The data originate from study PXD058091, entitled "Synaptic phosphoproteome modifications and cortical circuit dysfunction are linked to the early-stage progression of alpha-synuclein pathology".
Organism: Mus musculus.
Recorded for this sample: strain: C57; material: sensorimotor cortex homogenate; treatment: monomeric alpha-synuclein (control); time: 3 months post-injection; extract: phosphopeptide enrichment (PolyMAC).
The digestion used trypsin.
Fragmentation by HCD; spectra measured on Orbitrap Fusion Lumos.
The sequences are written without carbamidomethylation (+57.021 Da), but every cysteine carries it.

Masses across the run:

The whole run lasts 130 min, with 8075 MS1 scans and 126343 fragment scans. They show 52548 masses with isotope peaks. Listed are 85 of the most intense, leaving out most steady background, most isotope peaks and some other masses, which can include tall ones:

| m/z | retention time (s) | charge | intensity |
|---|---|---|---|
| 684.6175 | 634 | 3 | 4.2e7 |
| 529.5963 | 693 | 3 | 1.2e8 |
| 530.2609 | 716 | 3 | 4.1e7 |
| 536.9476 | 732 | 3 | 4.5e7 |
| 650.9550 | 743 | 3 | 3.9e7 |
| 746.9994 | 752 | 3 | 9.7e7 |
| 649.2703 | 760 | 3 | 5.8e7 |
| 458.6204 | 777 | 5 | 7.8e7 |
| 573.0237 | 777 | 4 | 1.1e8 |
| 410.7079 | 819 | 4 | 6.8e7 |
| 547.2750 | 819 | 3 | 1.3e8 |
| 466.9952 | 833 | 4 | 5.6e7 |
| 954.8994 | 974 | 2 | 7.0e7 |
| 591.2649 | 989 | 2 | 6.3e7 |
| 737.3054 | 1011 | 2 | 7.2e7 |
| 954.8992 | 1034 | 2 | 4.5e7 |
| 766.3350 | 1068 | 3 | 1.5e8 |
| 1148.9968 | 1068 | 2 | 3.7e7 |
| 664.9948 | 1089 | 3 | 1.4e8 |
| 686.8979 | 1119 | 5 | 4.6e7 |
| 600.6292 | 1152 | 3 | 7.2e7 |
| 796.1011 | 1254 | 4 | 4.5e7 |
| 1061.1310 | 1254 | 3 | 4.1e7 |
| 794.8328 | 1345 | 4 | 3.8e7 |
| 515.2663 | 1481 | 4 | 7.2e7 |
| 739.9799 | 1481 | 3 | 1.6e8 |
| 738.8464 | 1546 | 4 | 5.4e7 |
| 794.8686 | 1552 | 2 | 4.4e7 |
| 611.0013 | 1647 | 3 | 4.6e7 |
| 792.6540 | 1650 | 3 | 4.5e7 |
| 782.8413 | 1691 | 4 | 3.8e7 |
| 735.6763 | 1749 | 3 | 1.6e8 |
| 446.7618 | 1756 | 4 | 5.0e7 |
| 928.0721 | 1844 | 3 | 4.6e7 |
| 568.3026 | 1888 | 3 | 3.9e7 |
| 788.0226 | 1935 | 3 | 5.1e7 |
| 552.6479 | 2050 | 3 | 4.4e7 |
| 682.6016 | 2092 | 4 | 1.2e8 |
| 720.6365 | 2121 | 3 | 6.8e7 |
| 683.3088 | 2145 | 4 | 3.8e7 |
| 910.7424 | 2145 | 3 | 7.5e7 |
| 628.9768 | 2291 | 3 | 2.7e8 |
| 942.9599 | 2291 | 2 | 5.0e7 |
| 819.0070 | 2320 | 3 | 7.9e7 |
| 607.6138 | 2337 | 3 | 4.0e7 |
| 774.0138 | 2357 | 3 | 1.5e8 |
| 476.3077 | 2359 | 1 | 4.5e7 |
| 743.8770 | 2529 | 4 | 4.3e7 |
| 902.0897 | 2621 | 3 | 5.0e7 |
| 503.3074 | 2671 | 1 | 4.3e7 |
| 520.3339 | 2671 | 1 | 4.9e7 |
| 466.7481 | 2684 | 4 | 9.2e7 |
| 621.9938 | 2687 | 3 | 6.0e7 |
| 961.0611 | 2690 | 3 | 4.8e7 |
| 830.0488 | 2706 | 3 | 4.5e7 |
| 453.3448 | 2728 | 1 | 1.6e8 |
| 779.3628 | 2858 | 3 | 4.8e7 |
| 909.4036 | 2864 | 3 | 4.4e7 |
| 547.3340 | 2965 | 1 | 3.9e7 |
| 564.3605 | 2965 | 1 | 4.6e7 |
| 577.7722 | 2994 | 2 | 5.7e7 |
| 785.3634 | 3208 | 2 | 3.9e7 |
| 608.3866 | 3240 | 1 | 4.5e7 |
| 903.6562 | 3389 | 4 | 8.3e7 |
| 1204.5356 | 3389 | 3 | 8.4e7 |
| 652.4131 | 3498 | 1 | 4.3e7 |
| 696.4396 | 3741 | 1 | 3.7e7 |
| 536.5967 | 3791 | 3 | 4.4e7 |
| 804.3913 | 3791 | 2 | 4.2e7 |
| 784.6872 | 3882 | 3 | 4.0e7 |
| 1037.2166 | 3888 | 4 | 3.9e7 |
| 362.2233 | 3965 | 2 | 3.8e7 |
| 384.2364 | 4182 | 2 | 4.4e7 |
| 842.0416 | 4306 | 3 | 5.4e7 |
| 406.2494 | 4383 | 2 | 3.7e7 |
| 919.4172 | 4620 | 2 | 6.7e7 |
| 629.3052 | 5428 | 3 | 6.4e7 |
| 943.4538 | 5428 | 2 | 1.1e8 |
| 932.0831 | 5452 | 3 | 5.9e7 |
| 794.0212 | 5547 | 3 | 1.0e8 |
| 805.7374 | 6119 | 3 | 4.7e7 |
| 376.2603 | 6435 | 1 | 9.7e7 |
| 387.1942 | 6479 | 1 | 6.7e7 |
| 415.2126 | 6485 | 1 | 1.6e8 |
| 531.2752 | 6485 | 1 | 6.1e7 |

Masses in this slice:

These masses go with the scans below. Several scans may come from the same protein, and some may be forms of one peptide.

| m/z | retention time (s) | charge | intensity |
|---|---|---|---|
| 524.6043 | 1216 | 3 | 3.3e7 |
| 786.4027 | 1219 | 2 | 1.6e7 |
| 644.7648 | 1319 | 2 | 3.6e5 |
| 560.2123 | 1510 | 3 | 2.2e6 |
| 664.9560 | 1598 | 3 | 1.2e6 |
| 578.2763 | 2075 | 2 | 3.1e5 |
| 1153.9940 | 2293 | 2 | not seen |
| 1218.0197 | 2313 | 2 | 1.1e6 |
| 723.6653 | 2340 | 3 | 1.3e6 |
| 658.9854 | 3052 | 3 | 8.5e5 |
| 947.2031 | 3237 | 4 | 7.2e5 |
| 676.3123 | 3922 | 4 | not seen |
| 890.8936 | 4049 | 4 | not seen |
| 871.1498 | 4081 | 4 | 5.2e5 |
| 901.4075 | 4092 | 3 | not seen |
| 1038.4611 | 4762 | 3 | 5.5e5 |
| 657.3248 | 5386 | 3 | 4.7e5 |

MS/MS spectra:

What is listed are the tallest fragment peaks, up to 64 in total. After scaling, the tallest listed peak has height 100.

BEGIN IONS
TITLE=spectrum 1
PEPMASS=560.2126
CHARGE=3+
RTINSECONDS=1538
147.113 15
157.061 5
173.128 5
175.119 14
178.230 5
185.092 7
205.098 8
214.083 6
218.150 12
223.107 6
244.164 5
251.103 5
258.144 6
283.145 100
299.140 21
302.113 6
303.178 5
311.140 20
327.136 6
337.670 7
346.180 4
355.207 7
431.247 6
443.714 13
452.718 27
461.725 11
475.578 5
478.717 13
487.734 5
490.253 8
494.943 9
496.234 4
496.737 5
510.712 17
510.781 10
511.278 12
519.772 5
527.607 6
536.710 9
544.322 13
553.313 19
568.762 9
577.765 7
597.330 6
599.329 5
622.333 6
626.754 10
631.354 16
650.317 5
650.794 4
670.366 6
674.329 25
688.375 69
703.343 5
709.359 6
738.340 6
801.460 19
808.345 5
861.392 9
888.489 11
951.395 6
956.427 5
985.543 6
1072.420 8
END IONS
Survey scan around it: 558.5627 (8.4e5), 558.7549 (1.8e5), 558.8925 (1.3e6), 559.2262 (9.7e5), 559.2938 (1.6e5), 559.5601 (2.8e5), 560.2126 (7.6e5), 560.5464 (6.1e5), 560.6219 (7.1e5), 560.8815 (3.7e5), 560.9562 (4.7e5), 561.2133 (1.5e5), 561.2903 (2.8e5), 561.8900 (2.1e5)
Interpretation: FYYSS(+79.97)GSSS(+79.97)PTHAK 0.65; FYYSSGS(+79.97)SS(+79.97)PTHAK 0.15
The doubt is over which residue is modified.
Source protein: Claudin-11 (Cldn11, Q60771), if the peptide is right
Annotated peaks, assuming the first: y1 = 147.113, y2 = 218.150, y3 = 355.207, y5 = 553.313, y9 = 951.395, b2 = 311.140, y6-98 = 622.333, y7-98 = 709.359, y10-98^2+ = 510.712, a2 = 283.145

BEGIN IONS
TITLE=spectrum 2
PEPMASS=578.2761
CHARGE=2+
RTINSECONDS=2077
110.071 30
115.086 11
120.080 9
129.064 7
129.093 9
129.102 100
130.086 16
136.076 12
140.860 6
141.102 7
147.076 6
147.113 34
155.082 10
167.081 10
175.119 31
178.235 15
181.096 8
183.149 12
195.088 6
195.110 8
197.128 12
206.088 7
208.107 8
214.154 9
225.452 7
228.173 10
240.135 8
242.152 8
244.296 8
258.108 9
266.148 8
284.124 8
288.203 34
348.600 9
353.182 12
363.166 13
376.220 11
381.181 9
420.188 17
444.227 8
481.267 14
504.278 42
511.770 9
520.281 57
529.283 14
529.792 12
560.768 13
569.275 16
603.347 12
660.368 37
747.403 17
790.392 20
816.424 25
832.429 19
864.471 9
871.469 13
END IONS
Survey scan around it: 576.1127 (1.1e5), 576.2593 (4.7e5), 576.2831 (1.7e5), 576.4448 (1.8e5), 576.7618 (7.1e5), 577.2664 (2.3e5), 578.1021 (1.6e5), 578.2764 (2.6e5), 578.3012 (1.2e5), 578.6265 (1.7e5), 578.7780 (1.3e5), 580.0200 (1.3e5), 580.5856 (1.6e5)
Interpretation: QLS(+79.97)SGVSEIR 0.98
Source protein: Heat shock protein beta-1 (Hspb1, P14602)
Annotated peaks: y1 = 175.119, y2 = 288.203, y4 = 504.278, y5 = 603.347, y6 = 660.368, y7 = 747.403, b2 = 242.152, y8-98 = 816.424, a2 = 214.154, precursor-98^2+ = 529.283, precursor-18^2+ = 569.275

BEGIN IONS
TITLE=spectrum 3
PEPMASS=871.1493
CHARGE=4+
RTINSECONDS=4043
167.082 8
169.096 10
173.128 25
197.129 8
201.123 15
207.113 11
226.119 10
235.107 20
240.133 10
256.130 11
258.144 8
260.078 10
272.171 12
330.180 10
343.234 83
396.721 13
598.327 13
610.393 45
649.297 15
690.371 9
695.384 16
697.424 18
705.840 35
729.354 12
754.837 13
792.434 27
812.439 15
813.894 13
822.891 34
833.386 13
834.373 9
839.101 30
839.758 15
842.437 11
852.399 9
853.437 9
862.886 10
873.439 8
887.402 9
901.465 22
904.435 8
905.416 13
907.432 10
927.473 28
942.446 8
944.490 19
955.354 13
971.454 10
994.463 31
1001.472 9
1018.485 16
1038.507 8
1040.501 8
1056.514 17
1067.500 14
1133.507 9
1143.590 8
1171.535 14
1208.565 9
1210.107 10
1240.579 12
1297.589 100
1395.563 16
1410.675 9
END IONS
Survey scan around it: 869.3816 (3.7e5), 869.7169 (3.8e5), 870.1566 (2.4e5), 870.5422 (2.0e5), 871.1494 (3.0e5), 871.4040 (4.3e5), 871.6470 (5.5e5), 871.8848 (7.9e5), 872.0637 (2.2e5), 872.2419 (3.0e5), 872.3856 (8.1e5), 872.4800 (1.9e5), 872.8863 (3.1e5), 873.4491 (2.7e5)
Interpretation: KGTTPSDLTPDDS(+79.97)PLQSFPASPTST(+79.97)PPPAPASR isolated at M+1 0.10; KGTTPSDLTPDDS(+79.97)PLQSFPAS(+79.97)PTSTPPPAPASR isolated at M+1 0.10; KGTTPSDLTPDDS(+79.97)PLQS(+79.97)FPASPTSTPPPAPASR isolated at M+1 0.05; KGTTPSDLTPDDS(+79.97)PLQSFPASPTS(+79.97)TPPPAPASR isolated at M+1 0.05
The doubt is over which residue is modified.
Source protein: Junctophilin-3 (Jph3, Q9ET77), if the peptide is right
Annotated peaks, assuming the first: y6 = 598.327, y7 = 695.384, y8 = 792.434, y8^2+ = 396.721, b9 = 901.465, b13 = 1395.563, y4-17^2+ = 207.113, y12-18 = 1240.579, b2-17 = 169.096, b13-98 = 1297.589, b13-98^2+ = 649.297, APA internal = 240.133, PAS internal = 256.130

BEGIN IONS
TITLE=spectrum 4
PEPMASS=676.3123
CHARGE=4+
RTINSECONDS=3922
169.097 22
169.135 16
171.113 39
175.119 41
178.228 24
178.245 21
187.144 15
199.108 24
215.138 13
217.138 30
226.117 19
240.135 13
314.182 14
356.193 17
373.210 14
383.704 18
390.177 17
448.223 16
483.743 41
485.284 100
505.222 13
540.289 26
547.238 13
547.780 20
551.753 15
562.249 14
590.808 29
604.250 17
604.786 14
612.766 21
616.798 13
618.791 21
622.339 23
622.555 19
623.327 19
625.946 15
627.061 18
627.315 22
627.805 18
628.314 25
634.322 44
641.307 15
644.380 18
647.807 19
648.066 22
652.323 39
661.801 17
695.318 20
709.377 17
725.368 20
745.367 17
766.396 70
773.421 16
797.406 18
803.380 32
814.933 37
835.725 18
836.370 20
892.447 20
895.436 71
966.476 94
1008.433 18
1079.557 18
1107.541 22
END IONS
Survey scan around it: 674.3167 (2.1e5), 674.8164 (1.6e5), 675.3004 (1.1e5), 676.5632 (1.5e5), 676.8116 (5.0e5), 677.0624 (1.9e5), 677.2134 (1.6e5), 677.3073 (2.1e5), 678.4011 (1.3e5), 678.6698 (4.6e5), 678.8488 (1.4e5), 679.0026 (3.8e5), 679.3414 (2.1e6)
Interpretation: TPSELHNDNFS(+79.97)LSTIAEGSHPNVR 0.90; TPS(+79.97)ELHNDNFSLSTIAEGSHPNVR 0.05
The doubt is over which residue is modified.
Source protein: Chondroitin sulfate proteoglycan 5 (Cspg5, Q71M36)
Annotated peaks, assuming the first: y1 = 175.119, y4 = 485.284, y5 = 622.339, y6 = 709.377, y7 = 766.396, y7^2+ = 383.704, y8 = 895.436, y8^2+ = 448.223, y9 = 966.476, y9^2+ = 483.743, y10 = 1079.557, y10^2+ = 540.289, y11^2+ = 590.808, y12^2+ = 634.322, b2 = 199.108, b9 = 1008.433, y14-98^2+ = 725.368, b11-98^2+ = 612.766, a2 = 171.113, TI-28 internal = 187.144, TI internal = 215.138, STIA internal = 373.210

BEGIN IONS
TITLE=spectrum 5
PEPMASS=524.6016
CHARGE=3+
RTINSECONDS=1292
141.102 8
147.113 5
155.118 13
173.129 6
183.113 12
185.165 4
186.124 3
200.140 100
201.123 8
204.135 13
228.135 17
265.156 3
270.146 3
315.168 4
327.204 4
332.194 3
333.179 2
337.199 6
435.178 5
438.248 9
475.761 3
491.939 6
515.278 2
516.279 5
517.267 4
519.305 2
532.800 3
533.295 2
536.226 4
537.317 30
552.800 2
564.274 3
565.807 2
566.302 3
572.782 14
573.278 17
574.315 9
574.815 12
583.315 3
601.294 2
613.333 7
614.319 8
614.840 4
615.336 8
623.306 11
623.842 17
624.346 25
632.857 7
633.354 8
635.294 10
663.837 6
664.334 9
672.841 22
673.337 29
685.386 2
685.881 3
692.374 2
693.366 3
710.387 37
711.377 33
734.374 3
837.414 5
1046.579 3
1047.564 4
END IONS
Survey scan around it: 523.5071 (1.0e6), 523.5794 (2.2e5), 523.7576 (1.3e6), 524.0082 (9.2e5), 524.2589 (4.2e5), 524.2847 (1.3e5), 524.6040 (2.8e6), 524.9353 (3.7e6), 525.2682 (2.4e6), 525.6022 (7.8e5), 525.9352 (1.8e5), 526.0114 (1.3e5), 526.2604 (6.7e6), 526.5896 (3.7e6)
Interpretation: NIVT(+79.97)PRTPPPSQGK 0.65; NIVTPRT(+79.97)PPPSQGK 0.30
The doubt is over which residue is modified.
Source protein: Isoform 4 of Myelin basic protein (Mbp, P04370-4) (or a close relative)
Annotated peaks, assuming the first: y1 = 147.113, y2 = 204.135, y3 = 332.194, y5 = 516.279, y6 = 613.333, y7 = 710.387, y10^2+ = 532.800, y11^2+ = 623.306, y12^2+ = 672.841, b2 = 228.135, b3 = 327.204, y2-18 = 186.124, y3-17 = 315.168, y7-18 = 692.374, y7-17 = 693.366, y9-17^2+ = 475.761, y10-18 = 1046.579, y10-17 = 1047.564, y11-98^2+ = 574.315, y12-18^2+ = 663.837, a2 = 200.140, T(+79.97)PR internal = 435.178, T(+79.97)PRT internal = 536.226, y11-98^2+ isotope = 574.815, y12-18^2+ isotope = 664.334, y12^2+ isotope = 673.337

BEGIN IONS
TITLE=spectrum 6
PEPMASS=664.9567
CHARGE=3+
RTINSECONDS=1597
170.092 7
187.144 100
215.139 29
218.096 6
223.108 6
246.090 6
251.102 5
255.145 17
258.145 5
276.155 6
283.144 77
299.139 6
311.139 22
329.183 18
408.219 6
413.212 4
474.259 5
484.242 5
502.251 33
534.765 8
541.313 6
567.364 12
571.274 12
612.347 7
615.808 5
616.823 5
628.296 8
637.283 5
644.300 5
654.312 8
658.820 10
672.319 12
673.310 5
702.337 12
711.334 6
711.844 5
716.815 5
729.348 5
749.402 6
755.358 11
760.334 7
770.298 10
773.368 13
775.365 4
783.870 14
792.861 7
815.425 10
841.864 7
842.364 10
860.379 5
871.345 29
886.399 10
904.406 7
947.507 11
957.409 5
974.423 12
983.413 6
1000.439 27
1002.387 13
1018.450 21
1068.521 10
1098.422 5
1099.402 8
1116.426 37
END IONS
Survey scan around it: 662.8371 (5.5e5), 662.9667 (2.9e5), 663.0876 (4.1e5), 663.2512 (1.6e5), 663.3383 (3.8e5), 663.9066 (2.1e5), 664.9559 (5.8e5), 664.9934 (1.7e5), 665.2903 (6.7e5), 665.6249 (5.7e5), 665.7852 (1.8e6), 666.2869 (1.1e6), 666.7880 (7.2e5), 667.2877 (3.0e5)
Interpretation: FYYSSGSSS(+79.97)PTHAKSAHV 0.60; FYYSSGSS(+79.97)SPTHAKSAHV 0.15; FYYSSGS(+79.97)SSPTHAKSAHV 0.10; FYYSS(+79.97)GSSSPTHAKSAHV 0.10
The doubt is over which residue is modified.
Source protein: Claudin-11 (Cldn11, Q60771)
Annotated peaks, assuming the first: y2 = 255.145, y4 = 413.212, y5 = 541.313, y6 = 612.347, y7 = 749.402, y9 = 947.507, y9^2+ = 474.259, y13^2+ = 673.310, y14^2+ = 716.815, y15^2+ = 760.334, y16^2+ = 841.864, b2 = 311.139, y15-98^2+ = 711.334, a2 = 283.144, y16^2+ isotope = 842.364

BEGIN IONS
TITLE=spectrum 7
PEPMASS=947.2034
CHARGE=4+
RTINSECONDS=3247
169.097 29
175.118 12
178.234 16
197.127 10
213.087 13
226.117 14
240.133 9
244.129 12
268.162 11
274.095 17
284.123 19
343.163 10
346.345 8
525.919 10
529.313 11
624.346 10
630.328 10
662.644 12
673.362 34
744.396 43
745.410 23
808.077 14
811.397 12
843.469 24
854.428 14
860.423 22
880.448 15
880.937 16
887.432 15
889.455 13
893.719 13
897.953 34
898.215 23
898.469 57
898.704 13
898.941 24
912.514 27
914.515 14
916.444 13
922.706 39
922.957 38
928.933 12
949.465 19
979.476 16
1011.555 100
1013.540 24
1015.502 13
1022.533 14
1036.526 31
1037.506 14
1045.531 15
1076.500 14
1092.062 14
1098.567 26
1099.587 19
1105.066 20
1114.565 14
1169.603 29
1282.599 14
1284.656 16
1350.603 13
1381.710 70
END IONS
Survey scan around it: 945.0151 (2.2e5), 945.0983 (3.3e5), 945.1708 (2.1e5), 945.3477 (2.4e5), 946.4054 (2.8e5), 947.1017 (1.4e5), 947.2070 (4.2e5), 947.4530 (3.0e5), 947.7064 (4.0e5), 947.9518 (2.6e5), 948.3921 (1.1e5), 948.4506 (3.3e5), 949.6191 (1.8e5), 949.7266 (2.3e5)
Interpretation: S(+79.97)PLRTSINS(+79.97)LRSEHTN(+0.98)GAALHPDASPAVAGSPAVSR isolated at M+1 0.65; S(+79.97)PLRTSIN(+0.98)S(+79.97)LRSEHTNGAALHPDASPAVAGSPAVSR isolated at M+1 0.10
Source protein: Junctophilin-3 (Jph3, Q9ET77), if the peptide is right
Annotated peaks, assuming the first: y1 = 175.118, y5 = 529.313, y7 = 673.362, y8 = 744.396, y9 = 843.469, y10 = 914.515, y11 = 1011.555, y14 = 1284.656, y15 = 1381.710, y34^4+ = 880.937, b8 = 949.465, y22-17^2+ = 1015.502, b6-98 = 624.346, b16-98^2+ = 928.933, PDA internal = 284.123

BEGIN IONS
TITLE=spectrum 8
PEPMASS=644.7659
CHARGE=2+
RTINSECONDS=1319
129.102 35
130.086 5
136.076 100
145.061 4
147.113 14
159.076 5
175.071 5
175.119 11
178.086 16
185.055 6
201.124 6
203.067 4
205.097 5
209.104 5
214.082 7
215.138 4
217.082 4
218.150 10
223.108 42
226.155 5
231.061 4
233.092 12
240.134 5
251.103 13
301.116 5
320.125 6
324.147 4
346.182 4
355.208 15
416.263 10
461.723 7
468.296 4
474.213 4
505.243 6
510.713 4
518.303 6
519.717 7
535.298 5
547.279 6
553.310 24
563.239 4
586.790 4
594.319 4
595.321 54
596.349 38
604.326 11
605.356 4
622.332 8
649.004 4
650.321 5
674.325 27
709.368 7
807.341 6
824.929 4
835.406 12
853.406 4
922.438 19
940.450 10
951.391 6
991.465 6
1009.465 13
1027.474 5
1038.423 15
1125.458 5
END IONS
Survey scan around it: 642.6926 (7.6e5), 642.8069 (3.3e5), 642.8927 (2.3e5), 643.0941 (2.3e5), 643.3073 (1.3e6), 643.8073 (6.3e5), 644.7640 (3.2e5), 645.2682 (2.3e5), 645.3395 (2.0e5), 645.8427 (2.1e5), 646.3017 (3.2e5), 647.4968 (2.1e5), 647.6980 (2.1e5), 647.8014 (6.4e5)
Interpretation: YSSGSSS(+79.97)PTHAK 0.90; YSSGSS(+79.97)SPTHAK 0.10
The doubt is over which residue is modified.
Source protein: Claudin-11 (Cldn11, Q60771)
Annotated peaks, assuming the first: y1 = 147.113, y2 = 218.150, y3 = 355.208, y5 = 553.310, y7 = 807.341, y9 = 951.391, y10 = 1038.423, y10^2+ = 519.717, y11 = 1125.458, y11^2+ = 563.239, b2 = 251.103, y1-18 = 129.102, y1-17 = 130.086, y2-17 = 201.124, y5-18 = 535.298, y6-98 = 622.332, y7-98 = 709.368, y10-98 = 940.450, y10-18^2+ = 510.713, y11-98 = 1027.474, b2-18 = 233.092, b3-18 = 320.125, a2 = 223.108, SG internal = 145.061, SS internal = 175.071, HA internal = 209.104, immonium Y = 136.076

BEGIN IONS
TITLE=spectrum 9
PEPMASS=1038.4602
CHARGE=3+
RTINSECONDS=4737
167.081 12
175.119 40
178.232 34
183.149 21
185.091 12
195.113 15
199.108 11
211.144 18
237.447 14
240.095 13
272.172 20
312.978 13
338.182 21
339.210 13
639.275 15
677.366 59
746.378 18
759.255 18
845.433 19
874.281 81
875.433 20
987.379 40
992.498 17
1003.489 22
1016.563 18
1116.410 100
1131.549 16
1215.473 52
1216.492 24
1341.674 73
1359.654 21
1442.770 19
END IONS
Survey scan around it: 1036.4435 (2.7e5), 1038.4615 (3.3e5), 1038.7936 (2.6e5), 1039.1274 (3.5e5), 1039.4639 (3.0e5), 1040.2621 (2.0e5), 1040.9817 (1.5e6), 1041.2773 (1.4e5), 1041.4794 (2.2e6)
Interpretation: HQMSCDDIEVLSTGTPLQQES(+79.97)PELYR 0.99
Source protein: Junctophilin-3 (Jph3, Q9ET77)
Annotated peaks: y1 = 175.119, y2 = 338.182, y5 = 677.366, b6 = 759.255, b7 = 874.281, b9 = 1116.410, b10 = 1215.473, y6-98 = 746.378, y7-98 = 875.433, y8-98 = 1003.489, y9-98 = 1131.549, y11-98 = 1341.674, PL-28 internal = 183.149, TP internal = 199.108, PL internal = 211.144

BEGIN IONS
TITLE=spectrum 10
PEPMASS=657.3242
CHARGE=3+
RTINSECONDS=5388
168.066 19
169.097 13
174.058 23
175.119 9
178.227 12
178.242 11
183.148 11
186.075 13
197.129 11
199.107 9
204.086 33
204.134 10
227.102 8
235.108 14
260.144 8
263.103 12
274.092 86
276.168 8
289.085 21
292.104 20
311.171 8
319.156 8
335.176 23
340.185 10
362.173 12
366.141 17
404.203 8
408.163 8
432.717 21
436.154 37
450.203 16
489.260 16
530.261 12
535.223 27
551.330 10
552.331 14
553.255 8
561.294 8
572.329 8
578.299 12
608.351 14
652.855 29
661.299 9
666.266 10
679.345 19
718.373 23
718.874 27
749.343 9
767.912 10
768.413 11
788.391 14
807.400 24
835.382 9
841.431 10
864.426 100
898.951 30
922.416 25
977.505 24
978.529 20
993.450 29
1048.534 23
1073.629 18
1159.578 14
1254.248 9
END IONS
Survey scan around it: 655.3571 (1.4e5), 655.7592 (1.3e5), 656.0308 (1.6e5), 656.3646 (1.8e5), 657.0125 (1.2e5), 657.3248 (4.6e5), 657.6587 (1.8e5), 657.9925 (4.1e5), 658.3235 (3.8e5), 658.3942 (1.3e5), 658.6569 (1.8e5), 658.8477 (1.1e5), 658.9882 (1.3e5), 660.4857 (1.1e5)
Interpretation: (+42.01)-MDFVMKQALGGATKDMGK 0.99
Source protein: Complexin-2 (Cplx2, P84086)
Annotated peaks: y2 = 204.134, y3 = 335.176, y4 = 450.203, y5 = 578.299, y6 = 679.345, y8 = 807.400, y8^2+ = 404.203, y9 = 864.426, y9^2+ = 432.717, y10 = 977.505, y10^2+ = 489.260, y11 = 1048.534, y13^2+ = 652.855, y14^2+ = 718.373, y15^2+ = 767.912, y16^2+ = 841.431, y16^3+ = 561.294, y17^2+ = 898.951, b1 = 174.058, b2 = 289.085, b3 = 436.154, b4 = 535.223, b5 = 666.266, b7 = 922.416, b8 = 993.450, y12-17 = 1159.578, a3 = 408.163, DF-28 internal = 235.108, MK internal = 260.144, DF internal = 263.103, DFV internal = 362.173, y14^2+ isotope = 718.874, y15^2+ isotope = 768.413

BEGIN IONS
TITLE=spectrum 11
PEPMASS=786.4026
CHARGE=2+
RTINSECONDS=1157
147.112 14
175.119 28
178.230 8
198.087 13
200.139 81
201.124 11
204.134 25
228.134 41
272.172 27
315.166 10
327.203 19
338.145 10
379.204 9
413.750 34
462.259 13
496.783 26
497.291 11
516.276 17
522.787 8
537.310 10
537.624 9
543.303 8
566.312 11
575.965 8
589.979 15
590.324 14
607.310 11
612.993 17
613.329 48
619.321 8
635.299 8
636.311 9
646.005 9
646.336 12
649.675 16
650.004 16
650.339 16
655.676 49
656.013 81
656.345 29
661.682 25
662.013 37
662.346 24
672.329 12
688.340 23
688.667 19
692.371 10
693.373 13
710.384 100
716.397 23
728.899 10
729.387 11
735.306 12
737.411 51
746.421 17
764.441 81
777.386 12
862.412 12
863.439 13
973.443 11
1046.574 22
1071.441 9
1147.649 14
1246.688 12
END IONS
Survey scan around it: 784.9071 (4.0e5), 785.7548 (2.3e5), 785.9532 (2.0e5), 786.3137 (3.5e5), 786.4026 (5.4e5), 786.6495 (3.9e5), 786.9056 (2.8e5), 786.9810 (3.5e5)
Interpretation: NIVTPRT(+79.97)PPPSQGK 0.95
Source protein: Isoform 4 of Myelin basic protein (Mbp, P04370-4) (or a close relative)
Annotated peaks: y1 = 147.112, y2 = 204.134, y5 = 516.276, y6 = 613.329, y7 = 710.384, y13^2+ = 729.387, b2 = 228.134, b3 = 327.203, b7 = 862.412, y3-17 = 315.166, y7-18 = 692.371, y10-98 = 1046.574, y12-98 = 1246.688, b7-98 = 764.441, a2 = 200.139, precursor-98^2+ = 737.411, precursor-18^2+ = 777.386, VT internal = 201.124

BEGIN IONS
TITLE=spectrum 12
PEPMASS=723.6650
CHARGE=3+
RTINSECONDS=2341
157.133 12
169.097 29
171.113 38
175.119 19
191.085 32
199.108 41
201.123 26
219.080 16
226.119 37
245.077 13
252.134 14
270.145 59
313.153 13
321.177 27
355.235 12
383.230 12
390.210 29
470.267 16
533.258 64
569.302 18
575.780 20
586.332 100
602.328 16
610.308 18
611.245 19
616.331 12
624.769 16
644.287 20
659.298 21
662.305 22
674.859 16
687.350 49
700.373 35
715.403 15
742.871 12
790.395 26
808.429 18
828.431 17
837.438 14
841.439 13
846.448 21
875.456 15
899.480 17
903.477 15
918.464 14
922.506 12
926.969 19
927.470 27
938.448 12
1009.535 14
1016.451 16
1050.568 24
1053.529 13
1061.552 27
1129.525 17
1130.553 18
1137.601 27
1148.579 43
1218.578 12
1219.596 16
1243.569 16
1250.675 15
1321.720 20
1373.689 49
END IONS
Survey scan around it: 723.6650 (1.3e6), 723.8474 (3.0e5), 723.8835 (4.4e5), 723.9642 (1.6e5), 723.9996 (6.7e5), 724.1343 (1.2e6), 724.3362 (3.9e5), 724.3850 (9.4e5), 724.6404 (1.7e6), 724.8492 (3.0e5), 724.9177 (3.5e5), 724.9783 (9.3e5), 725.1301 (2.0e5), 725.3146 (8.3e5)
Interpretation: SMES(+79.97)LRQDSLNQNPVSQR 0.50; SMESLRQDS(+79.97)LNQNPVSQR 0.35
The doubt is over which residue is modified.
Source protein: Glutamate receptor ionotropic, NMDA 2A (Grin2a, P35436)
Annotated peaks, assuming the first: y1 = 175.119, y3 = 390.210, y5 = 586.332, y6 = 700.373, y7 = 828.431, b2 = 219.080, y5-17 = 569.302, y16-98^2+ = 926.969, b9-98 = 1016.451, b10-98 = 1129.525, b11-98 = 1243.569, a2 = 191.085, y16-98^2+ isotope = 927.470
Likely interfering peptide: TPALSPQRPLTTQQPQSGTLKEPDSSK, charge 4, m/z 723.88; its peaks: b2 = 199.108, b3 = 270.145, y3 = 321.177, b4 = 383.230, y5 = 533.258, y7 = 790.395, y8 = 903.477, y10 = 1061.552, y11 = 1148.579, y13 = 1373.689

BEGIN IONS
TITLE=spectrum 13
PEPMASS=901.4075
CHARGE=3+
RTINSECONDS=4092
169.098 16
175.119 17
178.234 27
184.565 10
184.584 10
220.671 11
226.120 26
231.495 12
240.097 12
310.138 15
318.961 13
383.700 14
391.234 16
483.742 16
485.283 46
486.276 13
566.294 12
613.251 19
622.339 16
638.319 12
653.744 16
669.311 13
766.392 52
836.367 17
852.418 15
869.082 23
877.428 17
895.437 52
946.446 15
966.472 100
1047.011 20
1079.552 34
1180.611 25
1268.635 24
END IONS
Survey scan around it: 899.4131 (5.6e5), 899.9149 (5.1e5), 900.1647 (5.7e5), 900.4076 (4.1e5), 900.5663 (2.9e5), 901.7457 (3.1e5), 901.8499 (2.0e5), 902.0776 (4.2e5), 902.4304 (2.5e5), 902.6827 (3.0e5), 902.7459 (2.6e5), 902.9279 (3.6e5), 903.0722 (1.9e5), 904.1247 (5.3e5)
Interpretation: T(+79.97)PSELHNDNFSLSTIAEGSHPNVR 0.40; TPSELHNDNFS(+79.97)LSTIAEGSHPNVR 0.20; TPS(+79.97)ELHNDNFSLSTIAEGSHPNVR 0.20; TPSELHNDNFSLS(+79.97)TIAEGSHPNVR 0.05
The doubt is over which residue is modified.
Source protein: Chondroitin sulfate proteoglycan 5 (Cspg5, Q71M36)
Annotated peaks, assuming the first: y1 = 175.119, y4 = 485.283, y5 = 622.339, y7 = 766.392, y7^2+ = 383.700, y8 = 895.437, y9 = 966.472, y9^2+ = 483.742, y10 = 1079.552, y11 = 1180.611, y8-18 = 877.428, b12-98^2+ = 669.311

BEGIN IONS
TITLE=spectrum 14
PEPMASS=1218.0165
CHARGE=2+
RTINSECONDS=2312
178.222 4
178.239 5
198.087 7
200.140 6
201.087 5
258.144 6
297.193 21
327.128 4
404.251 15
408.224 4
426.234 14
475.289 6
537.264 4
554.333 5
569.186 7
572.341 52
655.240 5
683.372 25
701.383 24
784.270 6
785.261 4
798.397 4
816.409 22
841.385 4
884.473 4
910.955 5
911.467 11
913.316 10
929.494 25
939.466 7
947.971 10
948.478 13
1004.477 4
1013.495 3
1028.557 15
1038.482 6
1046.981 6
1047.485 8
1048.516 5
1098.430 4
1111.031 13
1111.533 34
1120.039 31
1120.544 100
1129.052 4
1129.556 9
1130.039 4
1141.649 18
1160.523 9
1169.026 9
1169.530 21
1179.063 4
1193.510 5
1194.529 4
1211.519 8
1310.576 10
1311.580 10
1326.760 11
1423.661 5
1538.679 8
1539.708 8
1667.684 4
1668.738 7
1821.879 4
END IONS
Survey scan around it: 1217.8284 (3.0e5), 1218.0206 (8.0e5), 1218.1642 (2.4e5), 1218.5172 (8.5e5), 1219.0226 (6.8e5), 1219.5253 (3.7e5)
Interpretation: GS(+79.97)AEGSS(+79.97)DEEGKLVIDEPAKEK 0.55; GSAEGS(+79.97)S(+79.97)DEEGKLVIDEPAKEK 0.20; GS(+79.97)AEGS(+79.97)SDEEGKLVIDEPAKEK 0.20
The doubt is over which residue is modified.
Source protein: Hepatoma-derived growth factor (Hdgf, P51859)
Annotated peaks, assuming the first: y3 = 404.251, y4 = 475.289, y5 = 572.341, y6 = 701.383, y7 = 816.409, y8 = 929.494, y9 = 1028.557, y10 = 1141.649, y12 = 1326.760, y2-18 = 258.144, y5-18 = 554.333, y6-18 = 683.372, y7-18 = 798.397, b3-98 = 198.087, b4-98 = 327.128, precursor-98^2+ = 1169.026, PAK internal = 297.193, EPAK internal = 426.234, precursor-98^2+ isotope = 1169.530

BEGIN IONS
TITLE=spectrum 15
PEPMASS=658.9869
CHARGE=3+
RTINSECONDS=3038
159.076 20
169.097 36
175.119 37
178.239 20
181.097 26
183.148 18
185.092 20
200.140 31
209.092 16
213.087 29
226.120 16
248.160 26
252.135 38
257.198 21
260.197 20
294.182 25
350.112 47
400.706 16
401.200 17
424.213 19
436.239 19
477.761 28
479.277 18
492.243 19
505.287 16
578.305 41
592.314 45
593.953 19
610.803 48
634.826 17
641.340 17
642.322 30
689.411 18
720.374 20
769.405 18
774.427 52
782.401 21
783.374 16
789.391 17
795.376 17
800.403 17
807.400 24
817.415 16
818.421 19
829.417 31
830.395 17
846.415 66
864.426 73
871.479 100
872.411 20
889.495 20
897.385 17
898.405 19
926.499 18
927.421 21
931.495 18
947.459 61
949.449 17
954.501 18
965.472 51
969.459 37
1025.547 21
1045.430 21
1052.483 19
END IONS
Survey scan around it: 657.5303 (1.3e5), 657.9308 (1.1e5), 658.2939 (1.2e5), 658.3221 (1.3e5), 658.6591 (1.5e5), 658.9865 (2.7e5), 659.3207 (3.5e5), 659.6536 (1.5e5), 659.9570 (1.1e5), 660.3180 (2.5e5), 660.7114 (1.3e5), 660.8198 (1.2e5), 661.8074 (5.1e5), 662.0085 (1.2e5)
Interpretation: KKS(+79.97)PDFNLTGSQSNMLK 0.95
Source protein: Glutamate receptor ionotropic, NMDA 2A (Grin2a, P35436)
Annotated peaks: y2 = 260.197, y4 = 505.287, y5 = 592.314, y6 = 720.374, y7 = 807.400, y8 = 864.426, y9 = 965.472, b2 = 257.198, b7 = 897.385, y7-18 = 789.391, y8-18 = 846.415, y9-18 = 947.459

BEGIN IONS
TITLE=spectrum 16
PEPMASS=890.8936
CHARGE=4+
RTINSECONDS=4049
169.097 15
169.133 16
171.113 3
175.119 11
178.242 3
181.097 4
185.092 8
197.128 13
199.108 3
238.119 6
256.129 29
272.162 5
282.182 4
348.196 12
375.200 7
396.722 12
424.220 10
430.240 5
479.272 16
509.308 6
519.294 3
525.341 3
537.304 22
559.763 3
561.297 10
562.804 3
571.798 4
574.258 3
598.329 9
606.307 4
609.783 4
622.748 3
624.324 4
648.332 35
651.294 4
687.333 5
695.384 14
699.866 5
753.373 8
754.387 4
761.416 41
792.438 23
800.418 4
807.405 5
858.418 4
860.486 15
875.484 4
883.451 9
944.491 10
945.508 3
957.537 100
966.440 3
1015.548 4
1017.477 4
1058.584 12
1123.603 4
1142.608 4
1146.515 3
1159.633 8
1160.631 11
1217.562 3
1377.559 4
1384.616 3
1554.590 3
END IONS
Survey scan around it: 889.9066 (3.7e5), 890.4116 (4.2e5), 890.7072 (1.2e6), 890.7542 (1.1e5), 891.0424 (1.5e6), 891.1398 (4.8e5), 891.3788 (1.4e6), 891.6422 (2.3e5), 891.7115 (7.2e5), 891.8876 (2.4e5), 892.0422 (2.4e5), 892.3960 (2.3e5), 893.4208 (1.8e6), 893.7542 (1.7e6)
Interpretation: KGTTPSDLT(+79.97)PDDS(+79.97)PLQSFPASPTST(+79.97)PPPAPASR 0.70; KGTTPSDLT(+79.97)PDDS(+79.97)PLQSFPAS(+79.97)PTSTPPPAPASR 0.10; KGTTPSDLT(+79.97)PDDS(+79.97)PLQSFPASPTS(+79.97)TPPPAPASR 0.05
The doubt is over which residue is modified.
Source protein: Junctophilin-3 (Jph3, Q9ET77)
Annotated peaks, assuming the first: y1 = 175.119, y4 = 430.240, y6 = 598.329, y7 = 695.384, y7^2+ = 348.196, y8 = 792.438, y8^2+ = 396.722, b7 = 687.333, b8 = 800.418, y9-98 = 875.484, y13-98^2+ = 624.324, b2-17 = 169.097, b9-98 = 883.451, b13-98 = 1377.559, b14-18 = 1554.590, PAS-18 internal = 238.119, PAS internal = 256.129, PAPAS internal = 424.220

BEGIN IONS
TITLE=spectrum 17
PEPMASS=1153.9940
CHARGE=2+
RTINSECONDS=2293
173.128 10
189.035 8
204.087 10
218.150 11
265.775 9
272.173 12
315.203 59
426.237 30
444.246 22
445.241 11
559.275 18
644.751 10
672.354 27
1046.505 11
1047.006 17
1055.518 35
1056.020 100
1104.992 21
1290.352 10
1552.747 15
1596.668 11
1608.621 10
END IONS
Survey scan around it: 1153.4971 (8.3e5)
Interpretation: KGS(+79.97)AEGSS(+79.97)DEEGKLVIDEPAK isolated at M+1 0.30; KGSAEGS(+79.97)S(+79.97)DEEGKLVIDEPAK isolated at M+1 0.30; KGS(+79.97)AEGS(+79.97)SDEEGKLVIDEPAK isolated at M+1 0.25
The doubt is over which residue is modified.
Source protein: Hepatoma-derived growth factor (Hdgf, P51859)
Annotated peaks, assuming the first: y2 = 218.150, y3 = 315.203, y4 = 444.246, y5 = 559.275, y6 = 672.354, y4-18 = 426.237

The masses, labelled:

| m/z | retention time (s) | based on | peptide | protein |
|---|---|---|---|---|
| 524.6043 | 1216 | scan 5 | NIVT(+79.97)PRTPPPSQGK (site uncertain) | Mbp (or a close relative) |
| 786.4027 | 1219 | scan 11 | NIVTPRT(+79.97)PPPSQGK | Mbp (or a close relative) |
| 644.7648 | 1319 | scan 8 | YSSGSSS(+79.97)PTHAK (site uncertain) | Cldn11 |
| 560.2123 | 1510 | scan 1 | FYYSS(+79.97)GSSS(+79.97)PTHAK (uncertain) | Cldn11, if the peptide is right |
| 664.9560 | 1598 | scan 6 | FYYSSGSSS(+79.97)PTHAKSAHV (site uncertain) | Cldn11 |
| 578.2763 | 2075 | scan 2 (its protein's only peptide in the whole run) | QLS(+79.97)SGVSEIR | Hspb1 (rests on one peptide) |
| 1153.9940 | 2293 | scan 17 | KGS(+79.97)AEGSS(+79.97)DEEGKLVIDEPAK isolated at M+1 (site uncertain) | Hdgf |
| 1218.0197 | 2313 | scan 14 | GS(+79.97)AEGSS(+79.97)DEEGKLVIDEPAKEK (site uncertain) | Hdgf |
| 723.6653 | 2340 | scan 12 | SMES(+79.97)LRQDSLNQNPVSQR (site uncertain) | Grin2a |
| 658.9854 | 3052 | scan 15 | KKS(+79.97)PDFNLTGSQSNMLK | Grin2a |
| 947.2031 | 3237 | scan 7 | S(+79.97)PLRTSINS(+79.97)LRSEHTN(+0.98)GAALHPDASPAVAGSPAVSR isolated at M+1 (uncertain) | Jph3, if the peptide is right |
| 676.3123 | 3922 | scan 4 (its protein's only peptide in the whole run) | TPSELHNDNFS(+79.97)LSTIAEGSHPNVR (site uncertain) | Cspg5 (rests on one peptide) |
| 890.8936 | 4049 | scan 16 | KGTTPSDLT(+79.97)PDDS(+79.97)PLQSFPASPTST(+79.97)PPPAPASR (site uncertain) | Jph3 |
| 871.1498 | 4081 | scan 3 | KGTTPSDLTPDDS(+79.97)PLQSFPASPTST(+79.97)PPPAPASR isolated at M+1 (only a guess) | Jph3, if the peptide is right |
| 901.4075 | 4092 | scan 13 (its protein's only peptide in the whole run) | T(+79.97)PSELHNDNFSLSTIAEGSHPNVR (site uncertain) | Cspg5 (rests on one peptide) |
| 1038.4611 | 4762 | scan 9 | HQMSCDDIEVLSTGTPLQQES(+79.97)PELYR | Jph3 |
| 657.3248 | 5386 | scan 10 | (+42.01)-MDFVMKQALGGATKDMGK | Cplx2 |

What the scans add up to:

- Scans 6 and 8: 2 peptides of Claudin-11 (Cldn11, Q60771). These scans cover residues 190-207 of its 207 residues. Scan 1 may belong here too.
- Scans 9 and 16: 2 peptides of Junctophilin-3 (Jph3, Q9ET77). These scans cover residues 437-495 of its 744 residues. Scans 3 and 7 may belong here too.
- Scans 12 and 15: 2 peptides of Glutamate receptor ionotropic, NMDA 2A (Grin2a, P35436). These scans cover residues 880-896 and 1017-1034 of its 1464 residues.
- Scans 14 and 17: 2 peptides of Hepatoma-derived growth factor (Hdgf, P51859). These scans cover residues 126-148 of its 237 residues.